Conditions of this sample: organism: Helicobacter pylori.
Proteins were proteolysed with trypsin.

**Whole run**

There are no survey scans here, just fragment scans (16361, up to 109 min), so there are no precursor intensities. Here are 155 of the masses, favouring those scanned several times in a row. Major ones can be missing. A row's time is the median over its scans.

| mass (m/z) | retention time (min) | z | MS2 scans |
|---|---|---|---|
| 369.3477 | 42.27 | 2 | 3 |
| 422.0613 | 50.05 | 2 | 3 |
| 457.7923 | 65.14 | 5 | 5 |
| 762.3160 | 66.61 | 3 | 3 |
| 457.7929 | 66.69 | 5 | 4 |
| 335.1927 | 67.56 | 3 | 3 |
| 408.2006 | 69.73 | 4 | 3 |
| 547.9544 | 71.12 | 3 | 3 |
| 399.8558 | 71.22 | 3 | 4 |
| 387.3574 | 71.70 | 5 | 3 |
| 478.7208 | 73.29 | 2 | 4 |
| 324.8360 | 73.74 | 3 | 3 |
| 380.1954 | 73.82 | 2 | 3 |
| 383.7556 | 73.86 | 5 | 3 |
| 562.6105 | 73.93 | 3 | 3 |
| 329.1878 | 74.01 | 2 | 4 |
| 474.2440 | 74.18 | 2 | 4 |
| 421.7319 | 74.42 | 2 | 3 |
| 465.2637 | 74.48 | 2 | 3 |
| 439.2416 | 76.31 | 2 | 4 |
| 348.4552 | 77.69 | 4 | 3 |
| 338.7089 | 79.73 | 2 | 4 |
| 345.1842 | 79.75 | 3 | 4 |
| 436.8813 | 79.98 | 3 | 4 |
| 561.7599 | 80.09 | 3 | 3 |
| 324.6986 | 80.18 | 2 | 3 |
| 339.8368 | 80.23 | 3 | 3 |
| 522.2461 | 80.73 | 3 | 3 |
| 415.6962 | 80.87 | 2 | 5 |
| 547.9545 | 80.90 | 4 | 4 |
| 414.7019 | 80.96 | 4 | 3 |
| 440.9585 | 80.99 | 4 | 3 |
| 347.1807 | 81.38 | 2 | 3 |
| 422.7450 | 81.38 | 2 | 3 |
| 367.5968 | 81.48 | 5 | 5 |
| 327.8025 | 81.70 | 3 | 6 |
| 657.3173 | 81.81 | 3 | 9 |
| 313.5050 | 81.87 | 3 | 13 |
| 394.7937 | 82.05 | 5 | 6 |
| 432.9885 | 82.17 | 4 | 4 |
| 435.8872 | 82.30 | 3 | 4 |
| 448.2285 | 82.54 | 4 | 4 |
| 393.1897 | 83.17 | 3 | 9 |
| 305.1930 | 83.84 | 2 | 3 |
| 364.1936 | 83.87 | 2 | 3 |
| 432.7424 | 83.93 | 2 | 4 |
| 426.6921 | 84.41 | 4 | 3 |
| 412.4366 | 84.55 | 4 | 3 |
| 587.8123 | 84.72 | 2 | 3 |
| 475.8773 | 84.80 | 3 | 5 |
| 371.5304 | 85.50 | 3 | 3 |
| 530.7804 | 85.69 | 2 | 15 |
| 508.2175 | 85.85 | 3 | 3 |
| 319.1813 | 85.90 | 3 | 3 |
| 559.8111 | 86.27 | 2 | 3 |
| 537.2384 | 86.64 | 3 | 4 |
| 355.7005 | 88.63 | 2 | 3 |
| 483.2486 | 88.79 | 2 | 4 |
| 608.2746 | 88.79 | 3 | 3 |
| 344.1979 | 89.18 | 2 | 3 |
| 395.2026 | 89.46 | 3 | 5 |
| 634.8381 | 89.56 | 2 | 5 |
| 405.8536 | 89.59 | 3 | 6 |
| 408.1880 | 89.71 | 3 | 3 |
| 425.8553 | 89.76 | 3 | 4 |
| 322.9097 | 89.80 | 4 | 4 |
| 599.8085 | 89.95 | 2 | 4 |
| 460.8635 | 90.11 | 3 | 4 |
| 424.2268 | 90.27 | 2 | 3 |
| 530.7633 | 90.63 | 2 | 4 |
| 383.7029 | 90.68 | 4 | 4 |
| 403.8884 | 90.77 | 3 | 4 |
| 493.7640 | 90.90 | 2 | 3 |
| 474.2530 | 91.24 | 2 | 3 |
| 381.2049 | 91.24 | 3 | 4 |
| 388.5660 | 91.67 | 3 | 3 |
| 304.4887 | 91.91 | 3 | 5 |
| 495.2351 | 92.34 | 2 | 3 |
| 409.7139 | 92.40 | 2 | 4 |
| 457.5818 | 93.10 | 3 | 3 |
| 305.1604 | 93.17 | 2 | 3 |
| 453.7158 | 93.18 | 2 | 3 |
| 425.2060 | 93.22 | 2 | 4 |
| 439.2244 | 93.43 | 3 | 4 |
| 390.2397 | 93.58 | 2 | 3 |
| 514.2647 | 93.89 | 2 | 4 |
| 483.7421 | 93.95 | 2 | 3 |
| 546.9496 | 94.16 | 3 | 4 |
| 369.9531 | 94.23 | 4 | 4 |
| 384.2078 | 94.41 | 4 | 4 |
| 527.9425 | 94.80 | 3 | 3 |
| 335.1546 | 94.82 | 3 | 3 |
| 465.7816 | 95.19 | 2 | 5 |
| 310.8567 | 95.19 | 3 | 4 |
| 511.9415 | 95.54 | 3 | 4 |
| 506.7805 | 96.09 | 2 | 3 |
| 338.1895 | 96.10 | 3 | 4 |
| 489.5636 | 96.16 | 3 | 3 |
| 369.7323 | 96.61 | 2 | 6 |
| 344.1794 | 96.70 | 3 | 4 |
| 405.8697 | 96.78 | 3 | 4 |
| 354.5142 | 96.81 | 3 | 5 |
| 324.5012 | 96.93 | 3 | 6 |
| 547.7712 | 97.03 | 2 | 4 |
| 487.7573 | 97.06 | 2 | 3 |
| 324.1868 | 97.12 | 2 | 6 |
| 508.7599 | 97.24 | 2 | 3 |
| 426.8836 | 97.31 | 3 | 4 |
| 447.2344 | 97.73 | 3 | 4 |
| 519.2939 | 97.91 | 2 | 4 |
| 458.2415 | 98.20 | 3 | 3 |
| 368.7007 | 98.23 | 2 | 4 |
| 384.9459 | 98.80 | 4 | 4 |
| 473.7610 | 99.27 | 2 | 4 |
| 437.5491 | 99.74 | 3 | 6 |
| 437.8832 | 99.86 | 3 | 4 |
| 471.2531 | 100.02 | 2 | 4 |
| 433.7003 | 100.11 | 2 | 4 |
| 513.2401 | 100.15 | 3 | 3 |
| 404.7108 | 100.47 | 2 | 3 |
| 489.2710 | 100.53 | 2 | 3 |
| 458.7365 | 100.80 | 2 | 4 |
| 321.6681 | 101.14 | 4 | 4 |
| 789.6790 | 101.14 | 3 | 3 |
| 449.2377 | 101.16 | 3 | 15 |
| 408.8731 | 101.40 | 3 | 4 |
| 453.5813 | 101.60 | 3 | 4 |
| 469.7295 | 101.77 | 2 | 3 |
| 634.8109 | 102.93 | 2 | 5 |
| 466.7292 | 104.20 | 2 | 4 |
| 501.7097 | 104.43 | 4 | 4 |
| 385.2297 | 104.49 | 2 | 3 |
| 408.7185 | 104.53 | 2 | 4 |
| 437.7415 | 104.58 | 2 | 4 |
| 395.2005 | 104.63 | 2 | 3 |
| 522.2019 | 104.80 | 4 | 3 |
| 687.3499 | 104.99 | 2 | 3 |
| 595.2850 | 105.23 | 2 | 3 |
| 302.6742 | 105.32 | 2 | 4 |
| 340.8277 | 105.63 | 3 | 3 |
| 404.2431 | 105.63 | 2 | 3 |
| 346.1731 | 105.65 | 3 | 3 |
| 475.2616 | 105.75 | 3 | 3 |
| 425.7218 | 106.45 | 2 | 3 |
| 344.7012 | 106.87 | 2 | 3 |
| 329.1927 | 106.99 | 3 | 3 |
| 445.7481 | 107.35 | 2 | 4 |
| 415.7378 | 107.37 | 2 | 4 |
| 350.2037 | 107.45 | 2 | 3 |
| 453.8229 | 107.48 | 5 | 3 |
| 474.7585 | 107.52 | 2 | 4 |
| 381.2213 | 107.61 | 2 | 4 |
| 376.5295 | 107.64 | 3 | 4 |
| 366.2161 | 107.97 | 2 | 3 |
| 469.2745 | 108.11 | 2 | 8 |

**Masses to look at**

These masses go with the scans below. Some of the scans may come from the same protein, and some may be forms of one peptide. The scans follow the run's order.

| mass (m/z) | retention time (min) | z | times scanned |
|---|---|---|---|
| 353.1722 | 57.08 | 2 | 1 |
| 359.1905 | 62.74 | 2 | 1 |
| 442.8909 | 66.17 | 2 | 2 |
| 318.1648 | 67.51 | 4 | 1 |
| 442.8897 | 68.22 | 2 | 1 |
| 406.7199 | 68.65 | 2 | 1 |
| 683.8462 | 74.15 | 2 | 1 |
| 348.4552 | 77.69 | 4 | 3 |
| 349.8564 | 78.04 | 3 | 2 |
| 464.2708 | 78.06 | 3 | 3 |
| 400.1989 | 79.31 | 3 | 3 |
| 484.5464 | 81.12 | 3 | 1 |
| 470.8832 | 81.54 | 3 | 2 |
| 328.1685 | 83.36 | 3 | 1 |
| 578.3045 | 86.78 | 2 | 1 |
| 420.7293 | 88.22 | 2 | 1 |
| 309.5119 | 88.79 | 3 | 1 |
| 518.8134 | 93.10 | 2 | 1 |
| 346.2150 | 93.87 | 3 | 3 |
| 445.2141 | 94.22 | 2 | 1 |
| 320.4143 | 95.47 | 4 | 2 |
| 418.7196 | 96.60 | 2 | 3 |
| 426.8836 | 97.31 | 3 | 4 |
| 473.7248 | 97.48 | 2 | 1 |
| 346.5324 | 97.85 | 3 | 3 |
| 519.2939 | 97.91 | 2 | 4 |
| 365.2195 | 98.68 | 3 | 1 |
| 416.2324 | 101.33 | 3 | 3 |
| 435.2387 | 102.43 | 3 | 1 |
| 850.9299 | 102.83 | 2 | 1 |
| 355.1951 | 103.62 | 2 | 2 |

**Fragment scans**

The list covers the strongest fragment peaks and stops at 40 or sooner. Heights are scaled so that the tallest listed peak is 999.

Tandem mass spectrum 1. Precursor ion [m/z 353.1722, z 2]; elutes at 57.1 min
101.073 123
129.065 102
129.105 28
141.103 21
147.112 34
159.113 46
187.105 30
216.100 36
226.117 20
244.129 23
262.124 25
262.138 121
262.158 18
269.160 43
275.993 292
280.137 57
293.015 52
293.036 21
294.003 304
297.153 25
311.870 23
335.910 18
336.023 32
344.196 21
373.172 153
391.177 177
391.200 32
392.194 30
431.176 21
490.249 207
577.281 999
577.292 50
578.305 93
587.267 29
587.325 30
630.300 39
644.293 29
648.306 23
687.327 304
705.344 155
Top hit: GASVEDK
Reliability: 99%
Could also be: none found
Source protein: Protein disulfide-isomerase DsbK (dsbK, A0AAW8XBC3)
Assignments: b2+ = 129.065, y1+ = 147.112, int(SV-CO) = 159.113, int(SV) = 187.105, b3+ = 216.100, y2-H2O+ = 244.129, y2+ = 262.138, y5-H2O++ = 280.137, b4-H2O+ = 297.153, y3-H2O+ = 373.172, y3+ = 391.177, int(SVED) = 431.176, y4+ = 490.249, y5+ = 577.281, y6-H2O+ = 630.300

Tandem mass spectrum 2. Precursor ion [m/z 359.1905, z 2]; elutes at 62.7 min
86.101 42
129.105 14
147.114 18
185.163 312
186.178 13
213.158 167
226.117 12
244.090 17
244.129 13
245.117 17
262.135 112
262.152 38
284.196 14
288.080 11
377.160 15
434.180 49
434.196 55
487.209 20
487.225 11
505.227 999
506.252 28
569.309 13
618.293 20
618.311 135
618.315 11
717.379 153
Top hit: VIAGDDK
Reliability: 99%
Could also be: none found
Source protein: Large ribosomal subunit protein uL24 (rplX, P56049)
Assignments: y1+ = 147.114, a2+ = 185.163, b2+ = 213.158, int(AGD) = 244.090, y2-H2O+ = 244.129, y2-NH3+ = 245.117, y2+ = 262.135, b3+ = 284.196, int(GDD) = 288.080, y3+ = 377.160, y4+ = 434.180, y5-H2O+ = 487.209, y5+ = 505.227, y6+ = 618.311, precursor+ = 717.379

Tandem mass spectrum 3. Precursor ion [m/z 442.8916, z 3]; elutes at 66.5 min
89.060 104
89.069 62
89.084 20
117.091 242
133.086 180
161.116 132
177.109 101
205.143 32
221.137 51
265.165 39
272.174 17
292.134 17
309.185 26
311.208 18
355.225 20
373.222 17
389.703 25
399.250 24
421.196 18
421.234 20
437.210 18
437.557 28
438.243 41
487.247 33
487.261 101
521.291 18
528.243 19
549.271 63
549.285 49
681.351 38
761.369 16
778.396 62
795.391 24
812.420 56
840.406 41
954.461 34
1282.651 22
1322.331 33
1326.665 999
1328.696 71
Top hit: RTYQPH[Carbamidomethyl]NTPR
Reliability: 40%
Could also be: none found
Source protein: Large ribosomal subunit protein bL34 (rpmH, P66246), if the peptide is right
Assignments: y2+ = 272.174, y3+ = 373.222, y6++ = 389.703, precursor-NH3+++ = 437.210, y4+ = 487.261, b4+ = 549.285, y5+ = 681.351, y6-NH3+ = 761.369, y6+ = 778.396, a6+ = 812.420, b6+ = 840.406, b7+ = 954.461

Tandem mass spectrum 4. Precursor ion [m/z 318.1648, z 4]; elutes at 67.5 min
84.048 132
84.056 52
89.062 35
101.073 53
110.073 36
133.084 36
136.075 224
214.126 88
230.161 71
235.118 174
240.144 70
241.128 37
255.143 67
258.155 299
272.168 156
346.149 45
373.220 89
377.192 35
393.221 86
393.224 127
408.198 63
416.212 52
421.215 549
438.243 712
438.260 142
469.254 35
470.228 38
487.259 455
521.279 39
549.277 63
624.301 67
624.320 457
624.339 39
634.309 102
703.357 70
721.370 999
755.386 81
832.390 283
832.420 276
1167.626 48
Top hit: RTYQPHNTPR
Reliability: 99%
Could also be: none found
Source protein: Large ribosomal subunit protein bL34 (rpmH, P66246)
Assignments: imm(H) = 110.073, imm(Y) = 136.075, a2+ = 230.161, int(PH) = 235.118, b2-H2O+ = 240.144, y6+++ = 241.128, y2-NH3+ = 255.143, b2+ = 258.155, y2+ = 272.168, y3+ = 373.220, a3+ = 393.224, y7-H2O++ = 416.212, b3+ = 421.215, y4-H2O+ = 469.254, y4-NH3+ = 470.228, y4+ = 487.259, a4+ = 521.279, b4+ = 549.277, y5+ = 624.320, y6-H2O+ = 703.357, y6+ = 721.370, y7-NH3+ = 832.390

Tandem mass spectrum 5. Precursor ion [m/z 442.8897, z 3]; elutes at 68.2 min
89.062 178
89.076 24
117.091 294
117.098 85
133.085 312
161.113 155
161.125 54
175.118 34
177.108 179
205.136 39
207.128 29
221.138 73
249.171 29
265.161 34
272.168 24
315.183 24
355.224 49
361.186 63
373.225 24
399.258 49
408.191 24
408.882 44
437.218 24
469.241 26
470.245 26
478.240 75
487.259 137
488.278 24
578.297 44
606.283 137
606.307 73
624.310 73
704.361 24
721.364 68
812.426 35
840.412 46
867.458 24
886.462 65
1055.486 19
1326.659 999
Compared with scan 4, the neutral mass is about 57.02 Da heavier. Shared peaks include that scan's y2+, y3+, y4+, y5+ and y6+. Moved by the same mass: that scan's b3+ to 478.240, b4+ to 606.307.
Top hit: [Carbamidomethyl]-RTYQPHNTPR
Reliability: 70%
Could also be: none found
Source protein: Large ribosomal subunit protein bL34 (rpmH, P66246), if the peptide is right
Assignments: y1+ = 175.118, y2+ = 272.168, b2+ = 315.183, y6++ = 361.186, y3+ = 373.225, precursor-NH3+++ = 437.218, y4-H2O+ = 469.241, b3+ = 478.240, y4+ = 487.259, a4+ = 578.297, b4+ = 606.307, y5+ = 624.310, y6-NH3+ = 704.361, y6+ = 721.364, b6+ = 840.412, b8+ = 1055.486, precursor+ = 1326.659

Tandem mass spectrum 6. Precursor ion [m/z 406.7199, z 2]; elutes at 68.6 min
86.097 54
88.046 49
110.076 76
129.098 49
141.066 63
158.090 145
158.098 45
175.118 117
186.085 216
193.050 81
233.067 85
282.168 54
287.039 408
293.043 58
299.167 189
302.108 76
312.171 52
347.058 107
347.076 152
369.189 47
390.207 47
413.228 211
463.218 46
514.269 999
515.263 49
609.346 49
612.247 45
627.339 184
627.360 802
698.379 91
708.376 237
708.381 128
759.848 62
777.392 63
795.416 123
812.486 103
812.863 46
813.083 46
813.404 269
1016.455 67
Top hit: NALTTHR
Reliability: 90%
Could also be: none found
Source protein: 4-hydroxy-tetrahydrodipicolinate reductase (dapB, A0AAE5U7B9)
Assignments: imm(L/I) = 86.097, a2+ = 158.090, y1+ = 175.118, b2+ = 186.085, b3+ = 299.167, y2+ = 312.171, y3+ = 413.228, y4+ = 514.269, y5-H2O+ = 609.346, y5+ = 627.360, y6+ = 698.379

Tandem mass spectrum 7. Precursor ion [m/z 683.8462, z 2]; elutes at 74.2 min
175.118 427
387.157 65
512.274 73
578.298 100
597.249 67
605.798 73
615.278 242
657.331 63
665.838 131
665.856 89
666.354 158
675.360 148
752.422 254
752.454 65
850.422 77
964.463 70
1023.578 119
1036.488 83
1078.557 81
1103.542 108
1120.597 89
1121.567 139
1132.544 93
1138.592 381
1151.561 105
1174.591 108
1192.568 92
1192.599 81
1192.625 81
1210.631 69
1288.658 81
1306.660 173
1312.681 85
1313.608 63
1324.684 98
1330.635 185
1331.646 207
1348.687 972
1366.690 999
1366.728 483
Top hit: IDDRDHLGNRR
Reliability: 99%
Could also be: none found
Source protein: Bifunctional DNA-directed RNA polymerase subunit beta-beta' (rpoBC, O25806)
Assignments: y1+ = 175.118, int(DDR) = 387.157, y8++ = 512.274, b5-H2O+ = 597.249, b5+ = 615.278, y6+ = 752.422, y7-NH3+ = 850.422, b9+ = 1036.488, y9-NH3+ = 1121.567, y9+ = 1138.592, b10-H2O+ = 1174.591, b10+ = 1192.568, precursor+ = 1366.690

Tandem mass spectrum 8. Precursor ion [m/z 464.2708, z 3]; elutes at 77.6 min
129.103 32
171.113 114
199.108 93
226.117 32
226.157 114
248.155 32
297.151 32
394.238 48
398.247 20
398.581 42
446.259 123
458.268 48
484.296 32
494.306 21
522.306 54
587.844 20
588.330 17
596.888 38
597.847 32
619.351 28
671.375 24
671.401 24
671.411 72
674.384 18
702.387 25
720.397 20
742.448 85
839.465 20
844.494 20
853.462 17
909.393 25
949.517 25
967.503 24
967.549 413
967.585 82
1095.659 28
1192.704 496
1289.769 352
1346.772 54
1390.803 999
Top hit: TPPKPQAPKPTTK
Reliability: 99%
Could also be: none found
Source protein: Iron-sulfur cluster carrier protein (HGK51_01075, A0ABD7CBP1)
Assignments: y1-H2O+ = 129.103, a2+ = 171.113, b2+ = 199.108, int(PK) = 226.157, y4+ = 446.259, precursor-H2O+++ = 458.268, int(PKPQA) = 522.306, y11-H2O++ = 587.844, y6+ = 671.411, b7-H2O+ = 702.387, b7+ = 720.397, y7+ = 742.448, y8-NH3+ = 853.462, y9+ = 967.549, y10+ = 1095.659, y11+ = 1192.704, y12+ = 1289.769, precursor+ = 1390.803

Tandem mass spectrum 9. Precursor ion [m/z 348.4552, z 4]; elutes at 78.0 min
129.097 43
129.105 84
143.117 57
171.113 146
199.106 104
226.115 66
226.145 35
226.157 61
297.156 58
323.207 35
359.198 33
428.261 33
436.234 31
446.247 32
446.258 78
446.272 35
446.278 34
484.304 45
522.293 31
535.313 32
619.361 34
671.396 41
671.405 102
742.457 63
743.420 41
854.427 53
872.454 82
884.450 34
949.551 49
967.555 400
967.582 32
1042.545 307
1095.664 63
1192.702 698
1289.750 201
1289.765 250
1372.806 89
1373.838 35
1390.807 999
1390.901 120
The same neutral mass as scan 8, at another charge and at about the same time. Shared peaks include scan 8's b2+, y4+, y6+, y7+, y9+, y10+, y11+ and y12+.
Top hit: TPPKPQAPKPTTK
Reliability: 99%
Could also be: none found
Source protein: Iron-sulfur cluster carrier protein (HGK51_01075, A0ABD7CBP1)
Assignments: a2+ = 171.113, b2+ = 199.106, int(PQA) = 297.156, int(PPK) = 323.207, y4+ = 446.258, y6+ = 671.405, y7+ = 742.457, y9-H2O+ = 949.551, y9+ = 967.555, y10+ = 1095.664, y11+ = 1192.702, y12+ = 1289.765, precursor+ = 1390.807

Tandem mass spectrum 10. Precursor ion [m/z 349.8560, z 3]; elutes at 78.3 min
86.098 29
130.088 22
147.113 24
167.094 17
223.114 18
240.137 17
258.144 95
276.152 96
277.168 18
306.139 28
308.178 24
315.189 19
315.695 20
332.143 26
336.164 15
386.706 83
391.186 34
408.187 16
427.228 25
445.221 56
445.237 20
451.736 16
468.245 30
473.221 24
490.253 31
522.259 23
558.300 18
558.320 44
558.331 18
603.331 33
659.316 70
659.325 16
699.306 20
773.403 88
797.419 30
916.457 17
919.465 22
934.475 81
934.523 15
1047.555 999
Top hit: LHH[Carbamidomethyl]LVDEK
Reliability: 40%
Could also be: LH[Carbamidomethyl]HLVDEK - 20%; [Carbamidomethyl]-LHHLVDEK - 15%
These differ only in where the modification sits.
Source protein: Bifunctional DNA-directed RNA polymerase subunit beta-beta' (rpoBC, O25806), if the peptide is right
Assignments, assuming the first: imm(L/I) = 86.098, y1-NH3+ = 130.088, y1+ = 147.113, y2-H2O+ = 258.144, y2+ = 276.152, b6++ = 386.706, y3+ = 391.186, b3-H2O+ = 427.228, b3+ = 445.237, y4-NH3+ = 473.221, y4+ = 490.253, b4+ = 558.320, y5+ = 603.331, y6+ = 797.419, y7-H2O+ = 916.457, y7+ = 934.475, precursor+ = 1047.555

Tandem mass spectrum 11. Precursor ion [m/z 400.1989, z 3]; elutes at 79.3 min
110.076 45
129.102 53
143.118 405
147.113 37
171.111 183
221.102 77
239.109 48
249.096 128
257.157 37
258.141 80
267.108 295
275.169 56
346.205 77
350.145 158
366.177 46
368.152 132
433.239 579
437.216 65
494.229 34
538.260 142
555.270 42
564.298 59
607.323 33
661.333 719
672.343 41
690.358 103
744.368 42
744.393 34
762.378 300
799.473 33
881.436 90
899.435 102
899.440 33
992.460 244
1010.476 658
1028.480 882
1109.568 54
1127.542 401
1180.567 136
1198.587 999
Top hit: AVEHTPMSAQK
Reliability: 99%
Could also be: none found
Source protein: SPOR domain-containing protein (F7218_00255, A0A7K1NY59)
Assignments: y1-H2O+ = 129.102, a2+ = 143.118, y1+ = 147.113, b2+ = 171.111, int(EH-H2O) = 249.096, y2-NH3+ = 258.141, int(EH) = 267.108, y2+ = 275.169, y3+ = 346.205, int(EHT-H2O) = 350.145, int(VEH) = 366.177, int(EHT) = 368.152, y4+ = 433.239, b4+ = 437.216, b5+ = 538.260, y10-H2O++ = 555.270, y6+ = 661.333, y7-H2O+ = 744.368, y7+ = 762.378, y8-H2O+ = 881.436, y8+ = 899.440, y9-H2O+ = 1010.476, y9+ = 1028.480, y10+ = 1127.542, precursor+ = 1198.587

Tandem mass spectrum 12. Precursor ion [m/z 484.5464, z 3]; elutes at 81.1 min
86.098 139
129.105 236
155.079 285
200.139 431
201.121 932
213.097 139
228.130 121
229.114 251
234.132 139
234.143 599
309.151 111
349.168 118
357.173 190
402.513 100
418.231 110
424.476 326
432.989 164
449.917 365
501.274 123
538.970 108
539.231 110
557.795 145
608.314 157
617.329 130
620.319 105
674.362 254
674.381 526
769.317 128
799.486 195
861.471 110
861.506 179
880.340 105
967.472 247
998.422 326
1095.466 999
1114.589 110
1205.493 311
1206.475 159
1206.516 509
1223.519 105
Top hit: DIQPTQTHAC[Carbamidomethyl]SH[Carbamidomethyl]
Reliability: 40%
Could also be: none found
Source protein: Iron-sulfur cluster carrier protein (HGK51_01075, A0ABD7CBP1), if the peptide is right
Assignments: imm(L/I) = 86.098, a2+ = 201.121, y1+ = 213.097, b2+ = 229.114, b3+ = 357.173, y9-H2O++ = 539.231, y6+ = 769.317, y7-NH3+ = 880.340, y8+ = 998.422, y9+ = 1095.466, y10-H2O+ = 1205.493, y10-NH3+ = 1206.516, y10+ = 1223.519

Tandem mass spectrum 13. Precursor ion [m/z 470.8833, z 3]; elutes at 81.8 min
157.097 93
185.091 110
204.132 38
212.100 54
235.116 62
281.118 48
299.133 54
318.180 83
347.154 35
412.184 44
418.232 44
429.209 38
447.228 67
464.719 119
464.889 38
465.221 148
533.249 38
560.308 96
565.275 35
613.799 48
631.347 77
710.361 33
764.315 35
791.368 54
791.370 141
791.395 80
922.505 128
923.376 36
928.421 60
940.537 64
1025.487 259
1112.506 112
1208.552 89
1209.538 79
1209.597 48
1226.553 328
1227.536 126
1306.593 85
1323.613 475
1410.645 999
Top hit: SPNSPHC[Carbamidomethyl]AIENGK
Reliability: 99%
Could also be: none found
Source protein: GMP synthase [glutamine-hydrolyzing] (guaA, A0ABD4B684)
Assignments: a2+ = 157.097, b2+ = 185.091, y2+ = 204.132, b3+ = 299.133, y3+ = 318.180, y4-H2O+ = 429.209, y4+ = 447.228, y8++ = 464.719, precursor-H2O+++ = 464.889, int(PNSPH) = 533.249, y5+ = 560.308, y6+ = 631.347, y7+ = 791.370, y8+ = 928.421, y9+ = 1025.487, y10+ = 1112.506, y11-H2O+ = 1208.552, y11-NH3+ = 1209.538, y11+ = 1226.553, y12-NH3+ = 1306.593, y12+ = 1323.613, precursor+ = 1410.645

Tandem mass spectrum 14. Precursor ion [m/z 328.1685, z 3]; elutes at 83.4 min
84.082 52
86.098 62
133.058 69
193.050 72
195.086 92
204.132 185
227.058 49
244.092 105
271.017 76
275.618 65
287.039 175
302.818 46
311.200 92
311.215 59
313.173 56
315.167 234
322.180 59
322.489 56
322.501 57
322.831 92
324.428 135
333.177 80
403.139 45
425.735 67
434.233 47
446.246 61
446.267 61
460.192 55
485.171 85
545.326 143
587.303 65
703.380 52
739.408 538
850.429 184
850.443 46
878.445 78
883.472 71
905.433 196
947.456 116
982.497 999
Top hit: DQGHVLEGK
Reliability: 99%
Could also be: none found
Source protein: Outer membrane beta-barrel protein HofB (BB468_01165, A0AB36S2G5)
Assignments: imm(K-NH3) = 84.082, imm(L/I) = 86.098, y2+ = 204.132, b2+ = 244.092, y3-H2O+ = 315.167, precursor-NH3+++ = 322.489, y3+ = 333.177, y8++ = 434.233, y4+ = 446.267, y5+ = 545.326, y7+ = 739.408, y8-NH3+ = 850.443, precursor+ = 982.497

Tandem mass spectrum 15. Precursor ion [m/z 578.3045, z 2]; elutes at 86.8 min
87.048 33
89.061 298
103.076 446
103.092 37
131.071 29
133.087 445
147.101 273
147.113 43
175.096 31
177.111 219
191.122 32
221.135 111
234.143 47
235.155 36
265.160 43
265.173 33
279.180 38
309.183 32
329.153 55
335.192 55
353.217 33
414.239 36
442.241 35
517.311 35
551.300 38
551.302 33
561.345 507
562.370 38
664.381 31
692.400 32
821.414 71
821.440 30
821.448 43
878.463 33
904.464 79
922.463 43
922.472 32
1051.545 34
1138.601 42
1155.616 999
Top hit: GRDIHLETSK
Reliability: 90%
Could also be: none found
Source protein: DNA polymerase I (polA, P56105)
Assignments: y1+ = 147.113, y2+ = 234.143, b3+ = 329.153, y3+ = 335.192, y7++ = 414.239, b4+ = 442.241, b7+ = 821.414, b8-H2O+ = 904.464, b8+ = 922.472, precursor+ = 1155.616

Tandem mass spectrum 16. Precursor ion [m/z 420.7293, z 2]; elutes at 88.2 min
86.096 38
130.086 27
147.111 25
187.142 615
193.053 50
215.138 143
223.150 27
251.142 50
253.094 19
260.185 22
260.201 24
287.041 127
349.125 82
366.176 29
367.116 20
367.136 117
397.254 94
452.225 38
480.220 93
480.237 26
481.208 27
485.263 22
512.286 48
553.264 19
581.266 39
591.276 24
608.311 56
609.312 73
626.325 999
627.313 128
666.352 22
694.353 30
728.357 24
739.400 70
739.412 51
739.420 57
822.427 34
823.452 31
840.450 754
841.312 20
Top hit: TLNDHLK
Reliability: 99%
Could also be: none found
Source protein: Uncharacterized protein (F7218_07385, A0A7K1P208)
Assignments: imm(L/I) = 86.096, y1-NH3+ = 130.086, y1+ = 147.111, a2+ = 187.142, b2+ = 215.138, int(DH) = 253.094, y2+ = 260.201, int(DHL) = 366.176, int(NDH) = 367.136, y3+ = 397.254, int(LNDH) = 480.220, y4+ = 512.286, b5+ = 581.266, y5-H2O+ = 608.311, y5+ = 626.325, a6+ = 666.352, b6+ = 694.353, y6+ = 739.412

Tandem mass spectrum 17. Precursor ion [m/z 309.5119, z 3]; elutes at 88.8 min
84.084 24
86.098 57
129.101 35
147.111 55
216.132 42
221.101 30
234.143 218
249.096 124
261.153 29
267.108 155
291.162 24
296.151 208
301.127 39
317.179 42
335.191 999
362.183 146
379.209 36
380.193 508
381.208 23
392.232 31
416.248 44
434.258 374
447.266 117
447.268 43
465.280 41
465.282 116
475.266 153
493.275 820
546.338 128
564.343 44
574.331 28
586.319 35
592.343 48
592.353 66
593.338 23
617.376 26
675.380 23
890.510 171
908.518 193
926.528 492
Top hit: EHIIVTSK
Reliability: 99%
Could also be: none found
Source protein: Bifunctional DNA-directed RNA polymerase subunit beta-beta' (rpoBC, O25806)
Assignments: y1-H2O+ = 129.101, y1+ = 147.111, y2-H2O+ = 216.132, y2+ = 234.143, b2-H2O+ = 249.096, b2+ = 267.108, y3-H2O+ = 317.179, y3+ = 335.191, b3-H2O+ = 362.183, b3+ = 380.193, y4-H2O+ = 416.248, y4+ = 434.258, a4+ = 465.280, b4-H2O+ = 475.266, b4+ = 493.275, a5+ = 564.343, b5-H2O+ = 574.331, b5+ = 592.343, b6-H2O+ = 675.380, precursor+ = 926.528

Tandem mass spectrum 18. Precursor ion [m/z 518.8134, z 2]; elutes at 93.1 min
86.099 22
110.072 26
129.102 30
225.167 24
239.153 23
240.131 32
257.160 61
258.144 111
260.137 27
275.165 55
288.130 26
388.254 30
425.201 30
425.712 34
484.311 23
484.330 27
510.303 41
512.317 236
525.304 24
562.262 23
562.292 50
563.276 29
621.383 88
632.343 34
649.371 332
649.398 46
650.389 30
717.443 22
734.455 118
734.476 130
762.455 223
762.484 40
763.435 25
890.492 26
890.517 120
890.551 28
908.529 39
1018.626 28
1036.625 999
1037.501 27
Top hit: RILEHIQK
Reliability: 95%
Could also be: none found
Source protein: Fumarate reductase flavoprotein subunit (frdA, O06913)
Assignments: imm(H) = 110.072, y1-H2O+ = 129.102, y2-H2O+ = 257.160, y2-NH3+ = 258.144, y3+ = 388.254, precursor-NH3++ = 510.303, b4+ = 512.317, a5+ = 621.383, b5-NH3+ = 632.343, b5+ = 649.371, b6+ = 762.455, b7+ = 890.517, precursor+ = 1036.625

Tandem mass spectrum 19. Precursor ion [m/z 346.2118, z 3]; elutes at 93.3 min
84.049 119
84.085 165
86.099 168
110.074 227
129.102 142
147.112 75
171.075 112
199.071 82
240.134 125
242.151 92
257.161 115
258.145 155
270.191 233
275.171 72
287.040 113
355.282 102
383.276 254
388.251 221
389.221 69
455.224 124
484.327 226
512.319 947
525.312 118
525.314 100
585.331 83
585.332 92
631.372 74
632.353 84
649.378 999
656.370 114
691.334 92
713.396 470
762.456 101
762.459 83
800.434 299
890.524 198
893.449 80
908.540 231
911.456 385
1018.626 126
The same neutral mass as scan 18, at another charge and at about the same time. The peaks in common include that scan's b4+, b5+, b6+, b7+ and y3+.
Top hit: RILEHIQK
Reliability: 99%
Could also be: none found
Source protein: Fumarate reductase flavoprotein subunit (frdA, O06913)
Assignments: imm(H) = 110.074, y1-H2O+ = 129.102, y1+ = 147.112, int(IQ) = 242.151, y2-H2O+ = 257.161, y2-NH3+ = 258.145, b2+ = 270.191, y2+ = 275.171, a3+ = 355.282, b3+ = 383.276, y3+ = 388.251, a4+ = 484.327, b4+ = 512.319, y4+ = 525.314, b5-H2O+ = 631.372, b5-NH3+ = 632.353, b5+ = 649.378, b6+ = 762.459, b7+ = 890.524

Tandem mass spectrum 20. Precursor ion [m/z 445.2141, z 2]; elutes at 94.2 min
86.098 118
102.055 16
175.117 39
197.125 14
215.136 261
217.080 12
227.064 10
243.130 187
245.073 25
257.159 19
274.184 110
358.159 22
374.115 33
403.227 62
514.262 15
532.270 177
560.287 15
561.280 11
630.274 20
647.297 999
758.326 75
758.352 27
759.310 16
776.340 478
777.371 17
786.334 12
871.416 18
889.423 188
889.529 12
Top hit: LEDEEVR
Reliability: 99%
Could also be: none found
Source protein: Fumarate reductase flavoprotein subunit (frdA, O06913)
Assignments: imm(L/I) = 86.098, imm(E) = 102.055, y1+ = 175.117, a2+ = 215.136, int(ED-CO) = 217.080, int(ED-H2O) = 227.064, b2+ = 243.130, int(ED) = 245.073, y2-NH3+ = 257.159, y2+ = 274.184, b3+ = 358.159, int(EDE) = 374.115, y3+ = 403.227, y4-H2O+ = 514.262, y4+ = 532.270, y5-NH3+ = 630.274, y5+ = 647.297, y6-H2O+ = 758.326, y6-NH3+ = 759.310, y6+ = 776.340, precursor+ = 889.423

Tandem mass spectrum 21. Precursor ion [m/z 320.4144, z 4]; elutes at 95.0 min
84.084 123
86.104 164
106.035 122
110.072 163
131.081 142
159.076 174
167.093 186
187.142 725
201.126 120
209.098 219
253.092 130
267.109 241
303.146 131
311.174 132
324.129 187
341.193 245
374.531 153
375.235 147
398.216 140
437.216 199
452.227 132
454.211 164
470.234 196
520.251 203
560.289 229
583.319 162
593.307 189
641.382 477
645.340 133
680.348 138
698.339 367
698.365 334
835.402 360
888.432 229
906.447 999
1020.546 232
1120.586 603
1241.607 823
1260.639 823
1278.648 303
Top hit: GTTIAHDIEH[Carbamidomethyl]K
Reliability: 40%
Could also be: GTTIAHDIEHK[Carbamidomethyl] - 30%
These differ only in where the modification sits.
Source protein: Small ribosomal subunit protein uS5 (rpsE, P66572), if the peptide is right
Assignments, assuming the first: imm(H) = 110.072, a2+ = 131.081, b2+ = 159.076, int(AHD) = 324.129, y2+ = 341.193, int(IEH[Carbamidomethyl]) = 437.216, y3-H2O+ = 452.227, y3+ = 470.234, y4+ = 583.319, y5+ = 698.339, y6+ = 835.402, y7-H2O+ = 888.432, y7+ = 906.447, y9+ = 1120.586, precursor+ = 1278.648

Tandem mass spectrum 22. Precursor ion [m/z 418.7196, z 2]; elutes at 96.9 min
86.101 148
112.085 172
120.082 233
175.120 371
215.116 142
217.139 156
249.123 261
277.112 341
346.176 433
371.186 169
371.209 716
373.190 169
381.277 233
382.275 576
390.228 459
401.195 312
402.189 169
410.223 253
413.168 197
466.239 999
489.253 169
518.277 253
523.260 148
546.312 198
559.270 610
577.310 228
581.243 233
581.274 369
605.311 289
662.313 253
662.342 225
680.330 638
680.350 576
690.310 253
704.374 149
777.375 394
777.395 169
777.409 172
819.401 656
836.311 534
Top hit: RVDFSGR
Reliability: 99%
Could also be: none found
Source protein: Bifunctional DNA-directed RNA polymerase subunit beta-beta' (rpoBC, O25806)
Assignments: imm(F) = 120.082, y1+ = 175.120, y2-NH3+ = 215.116, b3+ = 371.209, y4+ = 466.239, b4+ = 518.277, a5+ = 577.310, y5+ = 581.274, b5+ = 605.311, b6+ = 662.313, y6+ = 680.330

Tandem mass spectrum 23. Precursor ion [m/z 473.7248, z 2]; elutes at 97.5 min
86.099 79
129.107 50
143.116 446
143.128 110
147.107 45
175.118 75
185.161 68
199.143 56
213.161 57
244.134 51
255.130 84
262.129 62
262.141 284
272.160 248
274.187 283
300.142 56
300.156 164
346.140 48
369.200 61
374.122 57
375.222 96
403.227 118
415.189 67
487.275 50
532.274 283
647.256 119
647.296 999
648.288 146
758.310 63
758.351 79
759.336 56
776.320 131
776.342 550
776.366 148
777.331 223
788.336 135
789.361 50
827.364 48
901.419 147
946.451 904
Against scan 20, this peptide measures about 57.02 Da heavier. Recurring here: scan 20's y1+, y2+, y3+, y4+, y5+ and y6+. Moved by the same mass: scan 20's b2+ to 300.156, b3+ to 415.189.
Top hit: [Carbamidomethyl]-LEDEEVR
Reliability: 85%
Could also be: none found
Source protein: Fumarate reductase flavoprotein subunit (frdA, O06913)
Assignments: imm(L/I) = 86.099, a1+ = 143.116, y1+ = 175.118, a2+ = 272.160, y2+ = 274.187, b2+ = 300.156, int(EDE) = 374.122, y3+ = 403.227, b3+ = 415.189, y4+ = 532.274, y5+ = 647.296, y6+ = 776.342, precursor+ = 946.451

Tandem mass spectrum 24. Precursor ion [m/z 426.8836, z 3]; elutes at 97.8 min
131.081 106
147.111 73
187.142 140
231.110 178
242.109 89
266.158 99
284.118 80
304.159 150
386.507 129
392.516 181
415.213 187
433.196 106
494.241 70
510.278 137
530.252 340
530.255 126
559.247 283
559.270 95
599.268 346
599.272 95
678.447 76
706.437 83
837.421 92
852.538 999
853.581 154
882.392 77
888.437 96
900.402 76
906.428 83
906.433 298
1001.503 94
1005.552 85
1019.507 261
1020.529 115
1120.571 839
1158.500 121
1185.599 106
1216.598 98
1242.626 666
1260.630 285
Top hit: GTTIAH[Carbamidomethyl]DIEHK
Reliability: 20%
Could also be: GTTIAHDIE[Carbamidomethyl]HK - 5%; GTTIAHD[Carbamidomethyl]IEHK - 5%
These differ only in where the modification sits.
Source protein: Small ribosomal subunit protein uS5 (rpsE, P66572), if the peptide is right
Assignments, assuming the first: a2+ = 131.081, y1+ = 147.111, b3-H2O+ = 242.109, y7-H2O+ = 888.437, y7+ = 906.433, y8-H2O+ = 1001.503, y8+ = 1019.507, y9+ = 1120.571

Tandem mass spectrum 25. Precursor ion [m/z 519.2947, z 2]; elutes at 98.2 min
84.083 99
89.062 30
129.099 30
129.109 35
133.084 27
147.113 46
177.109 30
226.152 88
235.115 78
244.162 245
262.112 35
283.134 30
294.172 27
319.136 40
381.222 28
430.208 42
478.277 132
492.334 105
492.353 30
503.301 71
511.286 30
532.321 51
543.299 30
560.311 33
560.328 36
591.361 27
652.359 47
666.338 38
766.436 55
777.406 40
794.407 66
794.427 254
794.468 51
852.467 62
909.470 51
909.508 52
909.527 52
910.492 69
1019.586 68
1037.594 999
Top hit: KGNFIPHPK
Reliability: 99%
Could also be: none found
Source protein: Fumarate reductase flavoprotein subunit (frdA, O06913)
Assignments: y1+ = 147.113, y2+ = 244.162, int(GNF) = 319.136, y3+ = 381.222, b4-NH3+ = 430.208, y4+ = 478.277, a5+ = 532.321, b5-NH3+ = 543.299, b5+ = 560.311, y5+ = 591.361, a7+ = 766.436, b7-NH3+ = 777.406, b7+ = 794.427, y7+ = 852.467, y8+ = 909.508

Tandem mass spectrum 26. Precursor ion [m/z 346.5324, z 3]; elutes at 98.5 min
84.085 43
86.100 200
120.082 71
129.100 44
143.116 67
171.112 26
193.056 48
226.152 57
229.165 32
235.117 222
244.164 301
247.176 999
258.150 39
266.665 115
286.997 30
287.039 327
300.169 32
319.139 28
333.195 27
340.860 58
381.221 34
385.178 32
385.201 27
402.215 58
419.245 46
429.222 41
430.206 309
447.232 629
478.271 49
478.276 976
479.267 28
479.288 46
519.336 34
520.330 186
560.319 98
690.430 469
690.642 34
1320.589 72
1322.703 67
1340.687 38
Same neutral mass as scan 25, in a different charge state and at about the same time. The peaks in common include that scan's b5+, y2+, y3+ and y4+.
Top hit: KGNFIPHPK
Reliability: 99%
Could also be: none found
Source protein: Fumarate reductase flavoprotein subunit (frdA, O06913)
Assignments: imm(F) = 120.082, y2-H2O+ = 226.152, int(PH) = 235.117, y2+ = 244.164, b3+ = 300.169, int(GNF) = 319.139, precursor-NH3+++ = 340.860, y3+ = 381.221, b4-H2O+ = 429.222, b4-NH3+ = 430.206, b4+ = 447.232, y4+ = 478.276, b5+ = 560.319

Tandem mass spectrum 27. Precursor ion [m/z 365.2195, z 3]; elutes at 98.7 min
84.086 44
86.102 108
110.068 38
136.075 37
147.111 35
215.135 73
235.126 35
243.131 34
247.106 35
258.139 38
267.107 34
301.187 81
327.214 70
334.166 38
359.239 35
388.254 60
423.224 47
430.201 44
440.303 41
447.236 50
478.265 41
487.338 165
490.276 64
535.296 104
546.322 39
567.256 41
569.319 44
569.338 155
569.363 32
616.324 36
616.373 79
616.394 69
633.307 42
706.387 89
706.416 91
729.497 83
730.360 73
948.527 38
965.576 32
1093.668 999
Top hit: [Carbamidomethyl]-RILEHIQK
Reliability: 35%
Could also be: none found
Source protein: Fumarate reductase flavoprotein subunit (frdA, O06913), if the peptide is right
Assignments: imm(H) = 110.068, y1+ = 147.111, b2+ = 327.214, y3+ = 388.254, b3+ = 440.303, b4+ = 569.338, b5+ = 706.387

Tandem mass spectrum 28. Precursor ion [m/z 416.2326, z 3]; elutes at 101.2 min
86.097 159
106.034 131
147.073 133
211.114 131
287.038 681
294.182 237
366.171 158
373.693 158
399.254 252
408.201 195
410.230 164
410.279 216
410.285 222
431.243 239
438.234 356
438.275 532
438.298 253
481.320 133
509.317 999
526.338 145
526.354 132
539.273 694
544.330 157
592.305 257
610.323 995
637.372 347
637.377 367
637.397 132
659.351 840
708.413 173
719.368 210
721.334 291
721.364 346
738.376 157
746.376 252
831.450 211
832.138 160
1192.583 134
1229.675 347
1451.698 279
Top hit: ARPLAQATYQK
Reliability: 99%
Could also be: none found
Source protein: a variant or close relative of Tryptophan--tRNA ligase (trpS, A0AAE7P6T2)
Assignments: imm(L/I) = 86.097, precursor-H2O+++ = 410.230, y3+ = 438.234, a5+ = 481.320, b5+ = 509.317, y5-H2O+ = 592.305, y5+ = 610.323, b6+ = 637.377, b7+ = 708.413, y6+ = 738.376

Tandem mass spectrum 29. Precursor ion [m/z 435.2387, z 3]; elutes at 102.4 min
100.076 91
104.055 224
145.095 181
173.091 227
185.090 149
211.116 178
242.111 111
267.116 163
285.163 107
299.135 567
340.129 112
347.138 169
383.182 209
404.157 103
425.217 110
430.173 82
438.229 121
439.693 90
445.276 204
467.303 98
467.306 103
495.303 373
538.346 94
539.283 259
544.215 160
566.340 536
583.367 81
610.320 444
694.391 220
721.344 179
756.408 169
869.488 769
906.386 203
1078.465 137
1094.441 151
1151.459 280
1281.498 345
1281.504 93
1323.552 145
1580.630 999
Against scan 28, the neutral mass is about 57.02 Da heavier. The peaks in common include that scan's y3+ and y5+. Shifted by that mass: that scan's b5+ to 566.340, b6+ to 694.391.
Top hit: [Carbamidomethyl]-ARPLAQATYQK
Reliability: 70%
Could also be: none found
Source protein: a variant or close relative of Tryptophan--tRNA ligase (trpS, A0AAE7P6T2), if the peptide is right
Assignments: b2+ = 285.163, y3+ = 438.229, a4+ = 467.306, b4+ = 495.303, a5+ = 538.346, y4+ = 539.283, b5+ = 566.340, y5+ = 610.320, b6+ = 694.391, y6-NH3+ = 721.344

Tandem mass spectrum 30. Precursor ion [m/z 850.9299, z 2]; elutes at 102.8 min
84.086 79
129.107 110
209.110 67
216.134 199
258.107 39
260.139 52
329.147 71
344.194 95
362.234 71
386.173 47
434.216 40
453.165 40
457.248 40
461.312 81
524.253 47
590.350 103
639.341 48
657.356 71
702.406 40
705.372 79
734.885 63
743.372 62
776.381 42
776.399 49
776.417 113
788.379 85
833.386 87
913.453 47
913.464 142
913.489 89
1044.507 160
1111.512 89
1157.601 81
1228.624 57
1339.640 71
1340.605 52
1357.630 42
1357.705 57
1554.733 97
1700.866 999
Top hit: SKQEALMHADEVSKK
Reliability: 99%
Could also be: none found
Source protein: SPOR domain-containing protein (F7218_00255, A0A7K1NY59)
Assignments: b2+ = 216.134, int(QE) = 258.107, int(QEA) = 329.147, b3+ = 344.194, y3+ = 362.234, y8++ = 457.248, y4+ = 461.312, y5+ = 590.350, b6-H2O+ = 639.341, b6+ = 657.356, y6+ = 705.372, y13++ = 743.372, y7+ = 776.417, y8+ = 913.464, y9+ = 1044.507, b10+ = 1111.512, y10+ = 1157.601, y11+ = 1228.624, b12+ = 1339.640, y12+ = 1357.705, b14+ = 1554.733, precursor+ = 1700.866

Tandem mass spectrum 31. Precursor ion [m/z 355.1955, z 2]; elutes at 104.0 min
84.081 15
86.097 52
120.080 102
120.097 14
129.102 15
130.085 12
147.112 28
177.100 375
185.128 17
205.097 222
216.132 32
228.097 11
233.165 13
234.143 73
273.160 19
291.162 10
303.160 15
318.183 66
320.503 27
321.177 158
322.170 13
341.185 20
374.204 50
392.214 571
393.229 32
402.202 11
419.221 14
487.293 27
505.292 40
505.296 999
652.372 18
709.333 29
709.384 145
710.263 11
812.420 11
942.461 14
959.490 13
Top hit: GFIASSK
Reliability: 99%
Could also be: none found
Source protein: DNA polymerase I (polA, P56105)
Assignments: imm(K-NH3) = 84.081, imm(L/I) = 86.097, imm(F) = 120.080, y1-H2O+ = 129.102, y1-NH3+ = 130.085, y1+ = 147.112, a2+ = 177.100, int(IA) = 185.128, b2+ = 205.097, y2-H2O+ = 216.132, y2+ = 234.143, b3+ = 318.183, y3+ = 321.177, y4-H2O+ = 374.204, y4+ = 392.214, y5-H2O+ = 487.293, y5+ = 505.296, y6+ = 652.372, precursor+ = 709.384

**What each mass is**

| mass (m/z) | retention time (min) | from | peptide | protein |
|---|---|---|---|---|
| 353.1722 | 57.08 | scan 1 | GASVEDK | dsbK |
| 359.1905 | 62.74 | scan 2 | VIAGDDK | rplX |
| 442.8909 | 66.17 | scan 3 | RTYQPH[Carbamidomethyl]NTPR (only a guess) | rpmH, if the peptide is right |
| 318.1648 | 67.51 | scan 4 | RTYQPHNTPR | rpmH |
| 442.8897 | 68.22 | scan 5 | [Carbamidomethyl]-RTYQPHNTPR (uncertain) | rpmH, if the peptide is right |
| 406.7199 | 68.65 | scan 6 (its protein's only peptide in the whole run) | NALTTHR | dapB (rests on one peptide) |
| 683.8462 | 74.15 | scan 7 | IDDRDHLGNRR | rpoBC |
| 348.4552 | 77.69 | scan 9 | TPPKPQAPKPTTK | Iron-sulfur cluster carrier protein (A0ABD7CBP1) |
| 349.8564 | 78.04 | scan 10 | LHH[Carbamidomethyl]LVDEK (only a guess) | rpoBC, if the peptide is right |
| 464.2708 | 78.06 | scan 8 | TPPKPQAPKPTTK | Iron-sulfur cluster carrier protein (A0ABD7CBP1) |
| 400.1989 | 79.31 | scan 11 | AVEHTPMSAQK | SPOR domain-containing protein (A0A7K1NY59) |
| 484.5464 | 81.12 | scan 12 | DIQPTQTHAC[Carbamidomethyl]SH[Carbamidomethyl] (only a guess) | Iron-sulfur cluster carrier protein (A0ABD7CBP1), if the peptide is right |
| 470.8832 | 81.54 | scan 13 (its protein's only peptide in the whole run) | SPNSPHC[Carbamidomethyl]AIENGK | guaA (rests on one peptide) |
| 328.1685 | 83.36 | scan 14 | DQGHVLEGK | Outer membrane beta-barrel protein HofB (A0AB36S2G5) |
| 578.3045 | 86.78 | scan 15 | GRDIHLETSK | polA |
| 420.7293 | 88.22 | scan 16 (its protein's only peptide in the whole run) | TLNDHLK | Uncharacterized protein (A0A7K1P208) (rests on one peptide) |
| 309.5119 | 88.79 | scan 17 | EHIIVTSK | rpoBC |
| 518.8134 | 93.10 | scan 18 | RILEHIQK | frdA |
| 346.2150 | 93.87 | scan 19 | RILEHIQK | frdA |
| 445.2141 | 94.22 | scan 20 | LEDEEVR | frdA |
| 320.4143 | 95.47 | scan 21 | GTTIAHDIEH[Carbamidomethyl]K (only a guess) | rpsE, if the peptide is right |
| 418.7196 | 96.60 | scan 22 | RVDFSGR | rpoBC |
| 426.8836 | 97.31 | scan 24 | GTTIAH[Carbamidomethyl]DIEHK (only a guess) | rpsE, if the peptide is right |
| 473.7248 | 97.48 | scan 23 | [Carbamidomethyl]-LEDEEVR | frdA |
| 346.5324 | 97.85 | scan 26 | KGNFIPHPK | frdA |
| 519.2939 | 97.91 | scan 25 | KGNFIPHPK | frdA |
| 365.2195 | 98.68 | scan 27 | [Carbamidomethyl]-RILEHIQK (only a guess) | frdA, if the peptide is right |
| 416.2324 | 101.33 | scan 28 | ARPLAQATYQK | a variant or close relative of trpS |
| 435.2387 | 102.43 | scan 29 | [Carbamidomethyl]-ARPLAQATYQK (uncertain) | a variant or close relative of trpS, if the peptide is right |
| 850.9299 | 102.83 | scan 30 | SKQEALMHADEVSKK | SPOR domain-containing protein (A0A7K1NY59) |
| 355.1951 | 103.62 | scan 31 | GFIASSK | polA |

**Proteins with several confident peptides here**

- Scans 7, 17 and 22: 3 peptides of Bifunctional DNA-directed RNA polymerase subunit beta-beta' (rpoBC, O25806). These scans cover residues 454-464, 1735-1741 and 2684-2691 of its 2890 residues. Scan 10 may belong here too.
- Scans 11 and 30: 2 peptides of SPOR domain-containing protein (F7218_00255, A0A7K1NY59). These scans cover residues 133-143 and 245-259 of its 269 residues.
- Scans 15 and 31: 2 peptides of DNA polymerase I (polA, P56105). These scans cover residues 657-663 and 696-705 of its 891 residues.
- Scans 18, 19, 20, 23, 25 and 26: 3 peptides of Fumarate reductase flavoprotein subunit (frdA, O06913). These scans cover residues 307-314, 627-635 and 680-686 of its 714 residues. Scan 27 may belong here too.